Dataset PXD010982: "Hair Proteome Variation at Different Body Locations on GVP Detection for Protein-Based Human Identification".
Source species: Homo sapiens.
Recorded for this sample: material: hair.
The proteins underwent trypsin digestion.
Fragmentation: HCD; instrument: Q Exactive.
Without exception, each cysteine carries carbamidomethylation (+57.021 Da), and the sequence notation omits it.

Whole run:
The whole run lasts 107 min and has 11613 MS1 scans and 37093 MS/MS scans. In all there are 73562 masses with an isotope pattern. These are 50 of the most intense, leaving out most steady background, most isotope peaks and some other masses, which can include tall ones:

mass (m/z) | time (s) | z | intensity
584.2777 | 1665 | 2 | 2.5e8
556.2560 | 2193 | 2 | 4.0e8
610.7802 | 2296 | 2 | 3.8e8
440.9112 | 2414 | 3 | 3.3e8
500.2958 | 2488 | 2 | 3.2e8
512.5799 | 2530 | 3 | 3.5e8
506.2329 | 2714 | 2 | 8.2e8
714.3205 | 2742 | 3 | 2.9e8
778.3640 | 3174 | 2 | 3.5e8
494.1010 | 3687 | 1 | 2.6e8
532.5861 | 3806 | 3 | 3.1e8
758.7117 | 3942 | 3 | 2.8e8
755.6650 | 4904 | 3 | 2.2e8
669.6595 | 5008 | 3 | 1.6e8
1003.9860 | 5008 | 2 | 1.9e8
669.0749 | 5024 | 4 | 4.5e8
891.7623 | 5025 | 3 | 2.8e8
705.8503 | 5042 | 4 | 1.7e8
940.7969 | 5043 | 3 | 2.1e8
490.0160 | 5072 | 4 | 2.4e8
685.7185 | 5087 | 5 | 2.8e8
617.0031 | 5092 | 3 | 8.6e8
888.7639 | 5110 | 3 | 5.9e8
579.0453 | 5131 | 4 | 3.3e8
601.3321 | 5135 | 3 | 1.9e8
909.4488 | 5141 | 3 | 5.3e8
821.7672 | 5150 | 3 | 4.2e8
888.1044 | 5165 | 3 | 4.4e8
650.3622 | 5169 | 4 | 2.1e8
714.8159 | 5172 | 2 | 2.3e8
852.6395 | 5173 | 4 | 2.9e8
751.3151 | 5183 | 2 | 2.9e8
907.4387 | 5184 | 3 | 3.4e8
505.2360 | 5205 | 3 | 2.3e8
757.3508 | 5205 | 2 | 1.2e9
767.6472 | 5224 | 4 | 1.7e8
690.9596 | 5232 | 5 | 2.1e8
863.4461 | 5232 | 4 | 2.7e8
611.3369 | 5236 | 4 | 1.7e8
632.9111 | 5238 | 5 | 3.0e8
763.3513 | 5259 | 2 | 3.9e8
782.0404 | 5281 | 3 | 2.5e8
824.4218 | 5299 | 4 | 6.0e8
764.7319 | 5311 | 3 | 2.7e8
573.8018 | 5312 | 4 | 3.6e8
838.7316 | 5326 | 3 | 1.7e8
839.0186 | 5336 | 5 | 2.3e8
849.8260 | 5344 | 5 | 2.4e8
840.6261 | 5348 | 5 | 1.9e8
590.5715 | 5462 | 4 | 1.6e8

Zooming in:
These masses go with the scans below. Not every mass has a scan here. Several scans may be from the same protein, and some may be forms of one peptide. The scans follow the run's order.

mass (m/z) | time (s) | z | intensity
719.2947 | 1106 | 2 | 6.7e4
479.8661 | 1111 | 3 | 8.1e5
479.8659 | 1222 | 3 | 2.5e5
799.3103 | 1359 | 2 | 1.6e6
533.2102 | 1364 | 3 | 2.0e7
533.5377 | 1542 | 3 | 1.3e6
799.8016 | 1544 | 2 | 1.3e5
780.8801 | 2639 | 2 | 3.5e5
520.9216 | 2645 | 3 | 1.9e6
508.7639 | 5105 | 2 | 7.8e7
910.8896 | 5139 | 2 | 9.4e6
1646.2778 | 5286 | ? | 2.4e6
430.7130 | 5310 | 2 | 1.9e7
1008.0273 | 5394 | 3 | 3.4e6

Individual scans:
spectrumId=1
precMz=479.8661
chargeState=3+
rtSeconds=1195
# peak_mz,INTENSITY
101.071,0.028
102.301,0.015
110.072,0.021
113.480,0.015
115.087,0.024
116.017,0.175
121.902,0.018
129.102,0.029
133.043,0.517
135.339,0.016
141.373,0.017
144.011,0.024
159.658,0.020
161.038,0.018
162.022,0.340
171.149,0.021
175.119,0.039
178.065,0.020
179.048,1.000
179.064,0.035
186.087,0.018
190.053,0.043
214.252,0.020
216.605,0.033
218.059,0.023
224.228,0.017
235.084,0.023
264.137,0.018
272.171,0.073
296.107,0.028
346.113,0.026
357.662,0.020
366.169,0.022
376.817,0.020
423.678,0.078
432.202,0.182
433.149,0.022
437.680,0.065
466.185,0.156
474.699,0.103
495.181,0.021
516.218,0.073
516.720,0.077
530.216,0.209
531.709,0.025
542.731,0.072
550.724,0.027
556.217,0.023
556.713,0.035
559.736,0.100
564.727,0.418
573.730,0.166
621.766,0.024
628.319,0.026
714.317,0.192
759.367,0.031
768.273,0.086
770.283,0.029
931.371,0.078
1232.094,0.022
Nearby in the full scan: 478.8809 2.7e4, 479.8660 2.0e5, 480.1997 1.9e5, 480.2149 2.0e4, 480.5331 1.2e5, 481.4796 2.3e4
Suggested sequence: CYRPHCGQSLC 99%
Assignments: {"101.071": "Imm-Q", "110.072": "Imm-H", "133.043": "a1", "161.038": "y1-18", "179.048": "y1", "186.087": "internal GQ", "218.059": "internal CG", "296.107": "a2", "357.662": "b5^2+", "433.149": "internal CGQS", "437.680": "b6^2+", "466.185": "b7^2+", "530.216": "b8^2+", "564.727": "b9-18^2+", "573.730": "b9^2+", "621.766": "b10-17^2+", "714.317": "b5", "931.371": "b7"}

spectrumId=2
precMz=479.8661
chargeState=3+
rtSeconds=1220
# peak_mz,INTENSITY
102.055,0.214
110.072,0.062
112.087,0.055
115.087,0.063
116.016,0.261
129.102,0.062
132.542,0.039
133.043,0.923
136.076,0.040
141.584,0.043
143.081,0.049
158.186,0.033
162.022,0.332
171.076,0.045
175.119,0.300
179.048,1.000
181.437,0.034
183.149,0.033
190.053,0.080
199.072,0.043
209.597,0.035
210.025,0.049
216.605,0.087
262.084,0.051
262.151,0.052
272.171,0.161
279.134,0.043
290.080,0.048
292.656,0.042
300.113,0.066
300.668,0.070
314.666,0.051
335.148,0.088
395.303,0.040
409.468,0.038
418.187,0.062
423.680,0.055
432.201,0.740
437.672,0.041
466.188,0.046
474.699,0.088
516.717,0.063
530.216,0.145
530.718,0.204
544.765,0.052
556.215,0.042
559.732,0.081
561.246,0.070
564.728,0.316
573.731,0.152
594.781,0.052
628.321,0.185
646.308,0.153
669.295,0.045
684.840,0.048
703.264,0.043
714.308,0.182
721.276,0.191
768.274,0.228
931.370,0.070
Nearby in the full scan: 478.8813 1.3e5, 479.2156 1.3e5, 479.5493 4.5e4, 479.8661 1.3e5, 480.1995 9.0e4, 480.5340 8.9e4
The same precursor as scan 1 and at about the same time. The peaks in common include that scan's b5, b6^2+, b7, b7^2+, b8^2+, b9^2+ and y1.
Suggested sequence: CYRPHCGQSLC 99%
Assignments: {"110.072": "Imm-H", "112.087": "Imm-R-17", "133.043": "a1", "136.076": "Imm-Y", "179.048": "y1", "437.672": "b6^2+", "466.188": "b7^2+", "530.216": "b8^2+", "564.728": "b9-18^2+", "573.731": "b9^2+", "714.308": "b5", "931.370": "b7"}

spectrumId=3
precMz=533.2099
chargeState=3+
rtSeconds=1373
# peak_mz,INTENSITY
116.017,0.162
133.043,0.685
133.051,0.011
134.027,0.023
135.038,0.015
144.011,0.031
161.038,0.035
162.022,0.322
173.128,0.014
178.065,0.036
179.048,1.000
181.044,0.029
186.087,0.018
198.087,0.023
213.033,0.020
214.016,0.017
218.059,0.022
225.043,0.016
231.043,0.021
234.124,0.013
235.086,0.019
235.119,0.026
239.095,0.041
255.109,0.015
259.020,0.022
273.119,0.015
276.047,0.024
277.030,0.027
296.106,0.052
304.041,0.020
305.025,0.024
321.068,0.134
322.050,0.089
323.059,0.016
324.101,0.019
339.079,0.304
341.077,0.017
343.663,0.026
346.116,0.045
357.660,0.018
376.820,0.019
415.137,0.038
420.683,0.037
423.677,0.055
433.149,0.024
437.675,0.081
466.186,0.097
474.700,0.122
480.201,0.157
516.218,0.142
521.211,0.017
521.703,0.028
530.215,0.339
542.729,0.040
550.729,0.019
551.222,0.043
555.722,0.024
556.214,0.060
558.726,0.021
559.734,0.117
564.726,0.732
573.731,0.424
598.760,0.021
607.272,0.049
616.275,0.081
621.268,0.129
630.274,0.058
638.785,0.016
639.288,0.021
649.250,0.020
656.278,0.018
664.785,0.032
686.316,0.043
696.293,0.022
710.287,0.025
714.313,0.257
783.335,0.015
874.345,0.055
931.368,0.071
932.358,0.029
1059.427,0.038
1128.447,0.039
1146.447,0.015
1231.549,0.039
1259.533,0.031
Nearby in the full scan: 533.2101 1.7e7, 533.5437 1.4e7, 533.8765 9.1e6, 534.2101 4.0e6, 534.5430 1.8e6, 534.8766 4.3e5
Relative to scan 1, this peptide measures about 160.03 Da heavier. Recurring here: scan 1's b5, b5^2+, b6^2+, b7, b7^2+, b8^2+, b9^2+ and y1.
Suggested sequence: CYRPHCGQSLCC 99%
Assignments: {"133.043": "a1", "161.038": "y1-18", "179.048": "y1", "186.087": "internal GQ", "218.059": "internal CG", "235.119": "internal PH", "255.109": "internal GQS-18", "273.119": "internal GQS", "296.106": "a2", "321.068": "y2-18", "324.101": "b2", "339.079": "y2", "346.116": "internal CGQ", "357.660": "b5^2+", "433.149": "internal CGQS", "437.675": "b6^2+", "466.186": "b7^2+", "480.201": "b3", "521.211": "b8-18^2+", "521.703": "b8-17^2+", "530.215": "b8^2+", "564.726": "b9-18^2+", "573.731": "b9^2+", "621.268": "b10-18^2+", "630.274": "b10^2+", "686.316": "a5", "710.287": "b11^2+", "714.313": "b5", "874.345": "b6", "931.368": "b7", "1059.427": "b8", "1128.447": "b9-18", "1146.447": "b9", "1231.549": "a10", "1259.533": "b10"}

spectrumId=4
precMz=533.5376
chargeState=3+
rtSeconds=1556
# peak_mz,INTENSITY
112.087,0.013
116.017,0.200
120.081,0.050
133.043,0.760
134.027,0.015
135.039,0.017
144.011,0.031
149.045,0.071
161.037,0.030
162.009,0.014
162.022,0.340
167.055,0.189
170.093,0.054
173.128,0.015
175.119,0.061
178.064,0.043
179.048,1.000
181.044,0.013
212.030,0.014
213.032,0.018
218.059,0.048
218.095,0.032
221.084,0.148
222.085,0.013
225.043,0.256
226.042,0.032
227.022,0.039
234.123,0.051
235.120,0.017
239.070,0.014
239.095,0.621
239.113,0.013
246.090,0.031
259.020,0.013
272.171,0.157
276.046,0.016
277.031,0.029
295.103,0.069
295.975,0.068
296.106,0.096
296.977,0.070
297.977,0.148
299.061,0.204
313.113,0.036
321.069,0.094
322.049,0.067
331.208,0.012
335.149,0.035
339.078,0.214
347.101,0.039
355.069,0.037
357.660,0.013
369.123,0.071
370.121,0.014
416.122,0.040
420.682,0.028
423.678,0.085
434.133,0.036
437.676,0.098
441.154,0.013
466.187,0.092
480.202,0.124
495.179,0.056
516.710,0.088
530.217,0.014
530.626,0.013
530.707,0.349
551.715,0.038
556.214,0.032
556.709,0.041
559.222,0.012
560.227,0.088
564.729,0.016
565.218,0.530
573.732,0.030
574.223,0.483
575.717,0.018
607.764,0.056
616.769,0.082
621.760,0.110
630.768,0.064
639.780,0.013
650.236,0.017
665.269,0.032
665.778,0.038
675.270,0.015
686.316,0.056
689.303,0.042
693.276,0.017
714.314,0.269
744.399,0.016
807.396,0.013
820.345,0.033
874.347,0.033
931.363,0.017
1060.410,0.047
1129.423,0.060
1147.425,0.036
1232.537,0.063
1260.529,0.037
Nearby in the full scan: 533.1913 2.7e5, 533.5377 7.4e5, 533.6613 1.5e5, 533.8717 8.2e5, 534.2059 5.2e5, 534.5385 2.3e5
Against scan 3, the neutral mass is about 0.98 Da heavier. Recurring here: scan 3's b5, b5^2+, b6, b6^2+, b7, b7^2+, y1 and y2. Shifted by that mass, divided by the ion's charge: scan 3's b8 to 1060.410, b8^2+ to 530.707, b9^2+ to 574.223, b10 to 1260.529, b10^2+ to 630.768.
Suggested sequence: CYRPHCGQ[+0.9840]SLCC 99%
Assignments: {"112.087": "Imm-R-17", "133.043": "a1", "161.037": "y1-18", "179.048": "y1", "218.059": "internal CG", "235.120": "internal PH", "296.106": "a2", "321.069": "y2-18", "339.078": "y2", "347.101": "internal CGQ[+0.9840]", "357.660": "b5^2+", "434.133": "internal CGQ[+0.9840]S", "437.676": "b6^2+", "466.187": "b7^2+", "480.202": "b3", "530.707": "b8^2+", "560.227": "b4-17", "565.218": "b9-18^2+", "574.223": "b9^2+", "621.760": "b10-18^2+", "630.768": "b10^2+", "686.316": "a5", "714.314": "b5", "874.347": "b6", "931.363": "b7", "1060.410": "b8", "1129.423": "b9-18", "1232.537": "a10", "1260.529": "b10"}

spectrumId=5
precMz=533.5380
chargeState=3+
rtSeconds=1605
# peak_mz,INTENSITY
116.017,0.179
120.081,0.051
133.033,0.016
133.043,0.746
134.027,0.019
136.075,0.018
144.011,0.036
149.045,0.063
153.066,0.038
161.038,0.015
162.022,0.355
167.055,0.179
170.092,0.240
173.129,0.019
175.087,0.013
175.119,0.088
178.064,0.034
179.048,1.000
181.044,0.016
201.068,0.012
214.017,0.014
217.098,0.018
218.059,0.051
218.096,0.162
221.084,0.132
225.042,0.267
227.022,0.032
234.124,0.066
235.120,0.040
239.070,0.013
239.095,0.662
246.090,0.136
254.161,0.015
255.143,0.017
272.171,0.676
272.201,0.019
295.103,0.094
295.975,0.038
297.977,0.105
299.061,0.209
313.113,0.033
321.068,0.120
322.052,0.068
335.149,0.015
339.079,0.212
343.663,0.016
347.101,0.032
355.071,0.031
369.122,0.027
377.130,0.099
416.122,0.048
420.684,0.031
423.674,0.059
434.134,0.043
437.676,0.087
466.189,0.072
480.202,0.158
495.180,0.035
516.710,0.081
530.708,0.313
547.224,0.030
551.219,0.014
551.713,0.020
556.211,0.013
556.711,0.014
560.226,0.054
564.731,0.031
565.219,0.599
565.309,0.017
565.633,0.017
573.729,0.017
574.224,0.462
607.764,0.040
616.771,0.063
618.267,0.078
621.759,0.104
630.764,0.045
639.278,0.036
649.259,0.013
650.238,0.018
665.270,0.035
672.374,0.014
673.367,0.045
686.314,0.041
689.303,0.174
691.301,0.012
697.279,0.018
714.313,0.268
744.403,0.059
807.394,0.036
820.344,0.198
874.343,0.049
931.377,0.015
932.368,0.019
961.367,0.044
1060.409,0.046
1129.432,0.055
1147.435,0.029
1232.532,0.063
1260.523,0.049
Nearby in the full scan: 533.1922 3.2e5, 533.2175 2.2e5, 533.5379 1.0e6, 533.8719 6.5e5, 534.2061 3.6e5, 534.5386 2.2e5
The same precursor as scan 4. Shared peaks include that scan's b7^2+, b8, b8^2+, b9^2+, b10, b10^2+, y1 and y2.
Suggested sequence: CYRPHCGQ[+0.9840]SLCC 99%
Assignments: {"133.043": "a1", "136.075": "Imm-Y", "161.038": "y1-18", "179.048": "y1", "218.059": "internal CG", "235.120": "internal PH", "254.161": "internal RP", "321.068": "y2-18", "339.079": "y2", "347.101": "internal CGQ[+0.9840]", "434.134": "internal CGQ[+0.9840]S", "437.676": "b6^2+", "466.189": "b7^2+", "480.202": "b3", "530.708": "b8^2+", "560.226": "b4-17", "565.219": "b9-18^2+", "574.224": "b9^2+", "621.759": "b10-18^2+", "630.764": "b10^2+", "686.314": "a5", "714.313": "b5", "874.343": "b6", "1060.409": "b8", "1129.432": "b9-18", "1147.435": "b9", "1232.532": "a10", "1260.523": "b10"}

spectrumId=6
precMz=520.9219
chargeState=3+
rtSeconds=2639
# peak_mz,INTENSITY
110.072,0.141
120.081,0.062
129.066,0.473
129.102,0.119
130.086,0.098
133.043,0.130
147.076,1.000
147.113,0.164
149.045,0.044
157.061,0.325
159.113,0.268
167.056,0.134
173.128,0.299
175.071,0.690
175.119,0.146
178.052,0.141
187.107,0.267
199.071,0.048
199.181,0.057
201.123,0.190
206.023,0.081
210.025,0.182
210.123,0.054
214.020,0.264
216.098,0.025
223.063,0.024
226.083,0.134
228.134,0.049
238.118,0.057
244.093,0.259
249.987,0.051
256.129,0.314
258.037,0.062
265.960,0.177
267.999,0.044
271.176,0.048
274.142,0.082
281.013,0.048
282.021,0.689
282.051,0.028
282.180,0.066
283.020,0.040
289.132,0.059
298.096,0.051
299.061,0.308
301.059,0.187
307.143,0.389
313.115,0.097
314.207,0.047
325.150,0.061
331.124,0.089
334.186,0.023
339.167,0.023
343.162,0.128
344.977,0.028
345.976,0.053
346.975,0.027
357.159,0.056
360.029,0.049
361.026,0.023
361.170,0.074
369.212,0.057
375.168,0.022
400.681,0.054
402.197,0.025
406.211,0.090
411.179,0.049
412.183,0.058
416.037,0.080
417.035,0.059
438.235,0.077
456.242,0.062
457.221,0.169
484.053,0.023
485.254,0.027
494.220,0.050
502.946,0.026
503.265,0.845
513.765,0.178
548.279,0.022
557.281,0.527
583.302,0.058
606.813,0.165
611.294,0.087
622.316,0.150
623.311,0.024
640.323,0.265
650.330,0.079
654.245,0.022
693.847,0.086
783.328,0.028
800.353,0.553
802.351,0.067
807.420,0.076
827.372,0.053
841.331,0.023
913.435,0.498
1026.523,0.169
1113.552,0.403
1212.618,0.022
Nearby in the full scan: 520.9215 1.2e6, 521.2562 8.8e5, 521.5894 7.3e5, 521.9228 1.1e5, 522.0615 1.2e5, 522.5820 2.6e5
Suggested sequence: SSSSVSLLCHPVCK 99%
Assignments: {"110.072": "Imm-H", "129.102": "y1-18", "130.086": "y1-17", "133.043": "Imm-C(cam)", "147.076": "a2", "147.113": "y1", "157.061": "b2-18", "159.113": "internal SV-28", "173.128": "internal SL-28", "175.071": "b2", "187.107": "internal SV", "201.123": "internal SL", "244.093": "b3-18", "256.129": "internal SSV-18", "274.142": "internal SSV", "289.132": "y2-18", "298.096": "internal CH", "307.143": "y2", "314.207": "internal SLL", "331.124": "b4-18", "334.186": "internal HPV", "357.159": "internal PVC", "361.170": "internal SSSV", "400.681": "y6^2+", "406.211": "y3", "411.179": "internal LCH", "457.221": "y7^2+", "485.254": "y4-18", "494.220": "internal CHPV", "503.265": "y4", "513.765": "y8^2+", "548.279": "y9-18^2+", "557.281": "y9^2+", "606.813": "y10^2+", "640.323": "y5", "650.330": "y11^2+", "693.847": "y12^2+", "783.328": "y6-17", "800.353": "y6", "913.435": "y7", "1026.523": "y8", "1113.552": "y9", "1212.618": "y10"}

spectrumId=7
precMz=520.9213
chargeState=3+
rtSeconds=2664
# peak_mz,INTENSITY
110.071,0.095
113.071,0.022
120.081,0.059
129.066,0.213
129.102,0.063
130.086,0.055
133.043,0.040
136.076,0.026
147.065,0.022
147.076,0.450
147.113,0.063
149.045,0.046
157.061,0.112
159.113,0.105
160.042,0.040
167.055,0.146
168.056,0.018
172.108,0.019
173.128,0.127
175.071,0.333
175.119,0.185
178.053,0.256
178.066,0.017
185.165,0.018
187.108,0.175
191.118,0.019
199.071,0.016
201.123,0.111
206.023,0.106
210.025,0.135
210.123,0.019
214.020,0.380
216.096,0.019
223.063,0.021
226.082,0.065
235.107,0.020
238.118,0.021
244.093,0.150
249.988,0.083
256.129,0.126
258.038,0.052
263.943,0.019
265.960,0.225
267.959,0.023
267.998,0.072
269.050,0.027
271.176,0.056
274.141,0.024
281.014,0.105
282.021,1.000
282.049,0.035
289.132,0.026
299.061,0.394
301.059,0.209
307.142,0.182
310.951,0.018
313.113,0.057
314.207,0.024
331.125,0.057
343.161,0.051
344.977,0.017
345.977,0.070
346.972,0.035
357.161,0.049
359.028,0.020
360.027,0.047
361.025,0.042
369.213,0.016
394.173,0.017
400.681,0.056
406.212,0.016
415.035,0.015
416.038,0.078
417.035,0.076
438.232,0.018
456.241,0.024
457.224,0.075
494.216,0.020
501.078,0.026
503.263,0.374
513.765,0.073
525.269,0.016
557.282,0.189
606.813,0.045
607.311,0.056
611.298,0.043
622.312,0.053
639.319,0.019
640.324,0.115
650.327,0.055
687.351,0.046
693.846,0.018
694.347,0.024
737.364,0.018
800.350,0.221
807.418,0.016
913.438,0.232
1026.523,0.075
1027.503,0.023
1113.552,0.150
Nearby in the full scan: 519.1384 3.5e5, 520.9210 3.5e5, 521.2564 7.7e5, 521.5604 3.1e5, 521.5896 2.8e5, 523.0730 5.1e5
The same precursor as scan 6 and at about the same time. The peaks in common include scan 6's y7^2+, y8, y8^2+, y9, y9^2+, y10^2+, y11^2+ and y12^2+.
Suggested sequence: SSSSVSLLCHPVCK 99%
Assignments: {"110.071": "Imm-H", "129.102": "y1-18", "130.086": "y1-17", "133.043": "Imm-C(cam)", "147.076": "a2", "147.113": "y1", "157.061": "b2-18", "175.071": "b2", "244.093": "b3-18", "256.129": "internal SSV-18", "274.141": "internal SSV", "289.132": "y2-18", "307.142": "y2", "314.207": "internal SLL", "331.125": "b4-18", "357.161": "internal PVC", "400.681": "y6^2+", "406.212": "y3", "457.224": "y7^2+", "494.216": "internal CHPV", "503.263": "y4", "513.765": "y8^2+", "557.282": "y9^2+", "606.813": "y10^2+", "607.311": "y10^2+ iso1", "640.324": "y5", "650.327": "y11^2+", "693.846": "y12^2+", "694.347": "y12^2+ iso1", "737.364": "y13^2+", "800.350": "y6", "913.438": "y7", "1026.523": "y8", "1113.552": "y9"}

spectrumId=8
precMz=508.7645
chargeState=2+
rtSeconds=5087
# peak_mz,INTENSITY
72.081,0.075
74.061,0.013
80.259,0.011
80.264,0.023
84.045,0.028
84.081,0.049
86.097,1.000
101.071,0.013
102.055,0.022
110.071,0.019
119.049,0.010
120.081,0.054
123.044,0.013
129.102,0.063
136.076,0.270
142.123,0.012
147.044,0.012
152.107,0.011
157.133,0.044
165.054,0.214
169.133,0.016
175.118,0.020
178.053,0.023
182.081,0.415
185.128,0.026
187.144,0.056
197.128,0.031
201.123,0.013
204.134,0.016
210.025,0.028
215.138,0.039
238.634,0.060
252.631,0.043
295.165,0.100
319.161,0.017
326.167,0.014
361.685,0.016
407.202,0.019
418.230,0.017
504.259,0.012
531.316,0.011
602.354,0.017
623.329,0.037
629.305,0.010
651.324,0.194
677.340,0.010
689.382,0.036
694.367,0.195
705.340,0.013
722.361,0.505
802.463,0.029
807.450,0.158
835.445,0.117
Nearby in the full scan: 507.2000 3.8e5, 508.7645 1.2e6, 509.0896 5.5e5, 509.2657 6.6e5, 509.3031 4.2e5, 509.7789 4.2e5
Suggested sequence: RYSPFALY 95%
Assignments: {"86.097": "Imm-L/I", "120.081": "Imm-F", "136.076": "Imm-Y", "157.133": "internal AL-28", "182.081": "y1", "185.128": "internal AL", "252.631": "b4^2+", "295.165": "y2", "326.167": "b5^2+", "361.685": "b6^2+", "407.202": "b3", "418.230": "b7^2+", "504.259": "b4", "623.329": "a5", "651.324": "b5", "694.367": "a6", "705.340": "b6-17", "722.361": "b6", "807.450": "a7", "835.445": "b7"}

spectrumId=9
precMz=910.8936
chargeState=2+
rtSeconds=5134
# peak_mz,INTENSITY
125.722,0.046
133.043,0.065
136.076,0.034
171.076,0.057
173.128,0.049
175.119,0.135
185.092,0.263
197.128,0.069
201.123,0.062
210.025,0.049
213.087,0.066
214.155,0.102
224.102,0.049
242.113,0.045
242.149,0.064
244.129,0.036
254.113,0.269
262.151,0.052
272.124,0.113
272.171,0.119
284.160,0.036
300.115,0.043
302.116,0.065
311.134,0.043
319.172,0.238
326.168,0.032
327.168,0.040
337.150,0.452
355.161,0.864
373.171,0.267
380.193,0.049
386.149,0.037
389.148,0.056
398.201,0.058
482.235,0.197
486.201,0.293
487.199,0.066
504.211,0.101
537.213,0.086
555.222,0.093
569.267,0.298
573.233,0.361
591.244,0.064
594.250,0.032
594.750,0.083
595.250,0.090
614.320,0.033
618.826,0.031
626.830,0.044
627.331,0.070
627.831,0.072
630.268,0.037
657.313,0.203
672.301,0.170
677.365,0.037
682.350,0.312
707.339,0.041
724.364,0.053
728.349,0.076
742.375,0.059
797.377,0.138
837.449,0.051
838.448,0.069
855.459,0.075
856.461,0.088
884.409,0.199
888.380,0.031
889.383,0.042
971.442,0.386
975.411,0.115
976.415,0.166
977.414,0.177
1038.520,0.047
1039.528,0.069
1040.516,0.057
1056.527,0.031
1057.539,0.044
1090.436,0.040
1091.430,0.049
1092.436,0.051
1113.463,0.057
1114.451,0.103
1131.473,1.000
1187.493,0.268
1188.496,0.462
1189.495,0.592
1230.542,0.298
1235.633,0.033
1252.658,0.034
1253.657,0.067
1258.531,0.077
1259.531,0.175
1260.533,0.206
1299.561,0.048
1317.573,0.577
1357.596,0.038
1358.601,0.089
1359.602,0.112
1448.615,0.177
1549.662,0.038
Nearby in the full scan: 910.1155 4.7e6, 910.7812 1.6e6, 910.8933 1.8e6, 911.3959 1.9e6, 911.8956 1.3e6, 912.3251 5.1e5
Suggested sequence: [+42.0106]-AASTMSVCSSDLSYGSR 99%
Assignments: {"133.043": "Imm-C(cam)", "136.076": "Imm-Y", "173.128": "internal LS-28", "175.119": "y1", "185.092": "b2", "201.123": "internal LS", "244.129": "a3", "254.113": "b3-18", "262.151": "y2", "272.124": "b3", "319.172": "y3", "355.161": "b4-18", "373.171": "b4", "482.235": "y4", "486.201": "b5-18", "504.211": "b5", "569.267": "y5", "573.233": "b6-18", "591.244": "b6", "672.301": "b7-18", "682.350": "y6", "797.377": "y7", "884.409": "y8", "971.442": "y9", "1113.463": "y10-18", "1114.451": "y10-17", "1131.473": "y10", "1230.542": "y11", "1299.561": "y12-18", "1317.573": "y12", "1448.615": "y13", "1549.662": "y14"}
Probable co-eluting peptide: QITSGPSAIGGSITVVAPDSCAPCQPR [z=3] - b2 242.149, y2 272.171, y5 657.313, y6 728.349, b8 742.375, b9 855.459, y7 888.380, y8 975.411, b12 1056.527, y9 1090.436, y10 1187.493, y11 1258.531, y12 1357.596

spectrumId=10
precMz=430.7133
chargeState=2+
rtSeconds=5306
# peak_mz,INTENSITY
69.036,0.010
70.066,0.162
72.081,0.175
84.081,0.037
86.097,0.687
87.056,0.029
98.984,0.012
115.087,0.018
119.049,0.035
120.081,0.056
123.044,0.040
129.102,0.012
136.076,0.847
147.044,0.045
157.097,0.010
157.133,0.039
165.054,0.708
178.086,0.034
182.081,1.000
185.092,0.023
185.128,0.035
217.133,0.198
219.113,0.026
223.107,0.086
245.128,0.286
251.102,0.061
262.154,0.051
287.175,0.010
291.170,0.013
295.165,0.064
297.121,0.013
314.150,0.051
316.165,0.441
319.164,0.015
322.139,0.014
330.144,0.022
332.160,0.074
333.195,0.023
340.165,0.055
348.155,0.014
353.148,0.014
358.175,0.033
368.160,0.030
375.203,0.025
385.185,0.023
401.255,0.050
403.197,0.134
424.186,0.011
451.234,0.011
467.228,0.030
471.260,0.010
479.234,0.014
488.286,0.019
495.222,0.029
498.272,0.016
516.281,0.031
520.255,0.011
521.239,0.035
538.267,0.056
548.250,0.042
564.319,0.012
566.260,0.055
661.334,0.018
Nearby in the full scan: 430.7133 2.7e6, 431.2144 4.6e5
Against scan 8, the neutral mass is about 156.10 Da lighter. The peaks in common include scan 8's y1 and y2. Shifted by that mass: scan 8's b3 to 251.102 (b2 here), b4 to 348.155 (b3 here), b5 to 495.222 (b4 here), b6 to 566.260 (b5 here).
Suggested sequence: YSPFALY 95%
Assignments: {"70.066": "Imm-P", "86.097": "Imm-L/I", "120.081": "Imm-F", "136.076": "Imm-Y", "157.097": "internal SP-28", "157.133": "internal AL-28", "182.081": "y1", "185.092": "internal SP", "185.128": "internal AL", "217.133": "internal PF-28", "219.113": "internal FA", "223.107": "a2", "245.128": "internal PF", "251.102": "b2", "295.165": "y2", "314.150": "internal SPF-18", "316.165": "internal PFA", "330.144": "b3-18", "332.160": "internal SPF", "348.155": "b3", "403.197": "internal SPFA", "467.228": "a4", "495.222": "b4", "538.267": "a5", "548.250": "b5-18", "566.260": "b5", "661.334": "b6-18"}

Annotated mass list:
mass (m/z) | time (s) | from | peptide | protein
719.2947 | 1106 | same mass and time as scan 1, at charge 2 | CYRPHCGQSLC | KRTAP4-4 (or a close relative)
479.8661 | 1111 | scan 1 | CYRPHCGQSLC | KRTAP4-4 (or a close relative)
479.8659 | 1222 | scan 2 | CYRPHCGQSLC | KRTAP4-4 (or a close relative)
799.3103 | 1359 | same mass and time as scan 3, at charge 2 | CYRPHCGQSLCC | KRTAP4-4 (or a close relative)
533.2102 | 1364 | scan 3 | CYRPHCGQSLCC | KRTAP4-4 (or a close relative)
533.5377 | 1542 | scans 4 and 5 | CYRPHCGQ[+0.9840]SLCC | KRTAP4-4 (or a close relative)
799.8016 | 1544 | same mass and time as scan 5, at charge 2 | CYRPHCGQ[+0.9840]SLCC | KRTAP4-4 (or a close relative)
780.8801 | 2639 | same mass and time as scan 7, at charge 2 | SSSSVSLLCHPVCK | KRTAP10-6 (or a close relative)
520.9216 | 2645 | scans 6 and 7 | SSSSVSLLCHPVCK | KRTAP10-6 (or a close relative)
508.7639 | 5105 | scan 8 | RYSPFALY | KRTAP8-1 (or a close relative)
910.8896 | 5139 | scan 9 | [+42.0106]-AASTMSVCSSDLSYGSR | KRTAP10-6 (or a close relative)
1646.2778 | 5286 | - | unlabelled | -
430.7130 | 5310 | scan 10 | YSPFALY | KRTAP8-1 (or a close relative)
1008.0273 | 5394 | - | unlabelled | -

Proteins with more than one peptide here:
- Scans 1, 2, 3, 4 and 5: 2 peptides of Keratin-associated protein 4-4 (KRTAP4-4, Q9BYR3). These scans cover residues 155-166 of its 166 residues.
- Scans 6, 7 and 9: 2 peptides of Keratin-associated protein 10-6 (KRTAP10-6, P60371). These scans cover residues 2-18 and 300-313 of its 365 residues. 1 of the peptides could also come from a close relative.
- Scans 8 and 10: 2 peptides of Keratin-associated protein 8-1 (KRTAP8-1, Q8IUC2). These scans cover residues 56-63 of its 63 residues.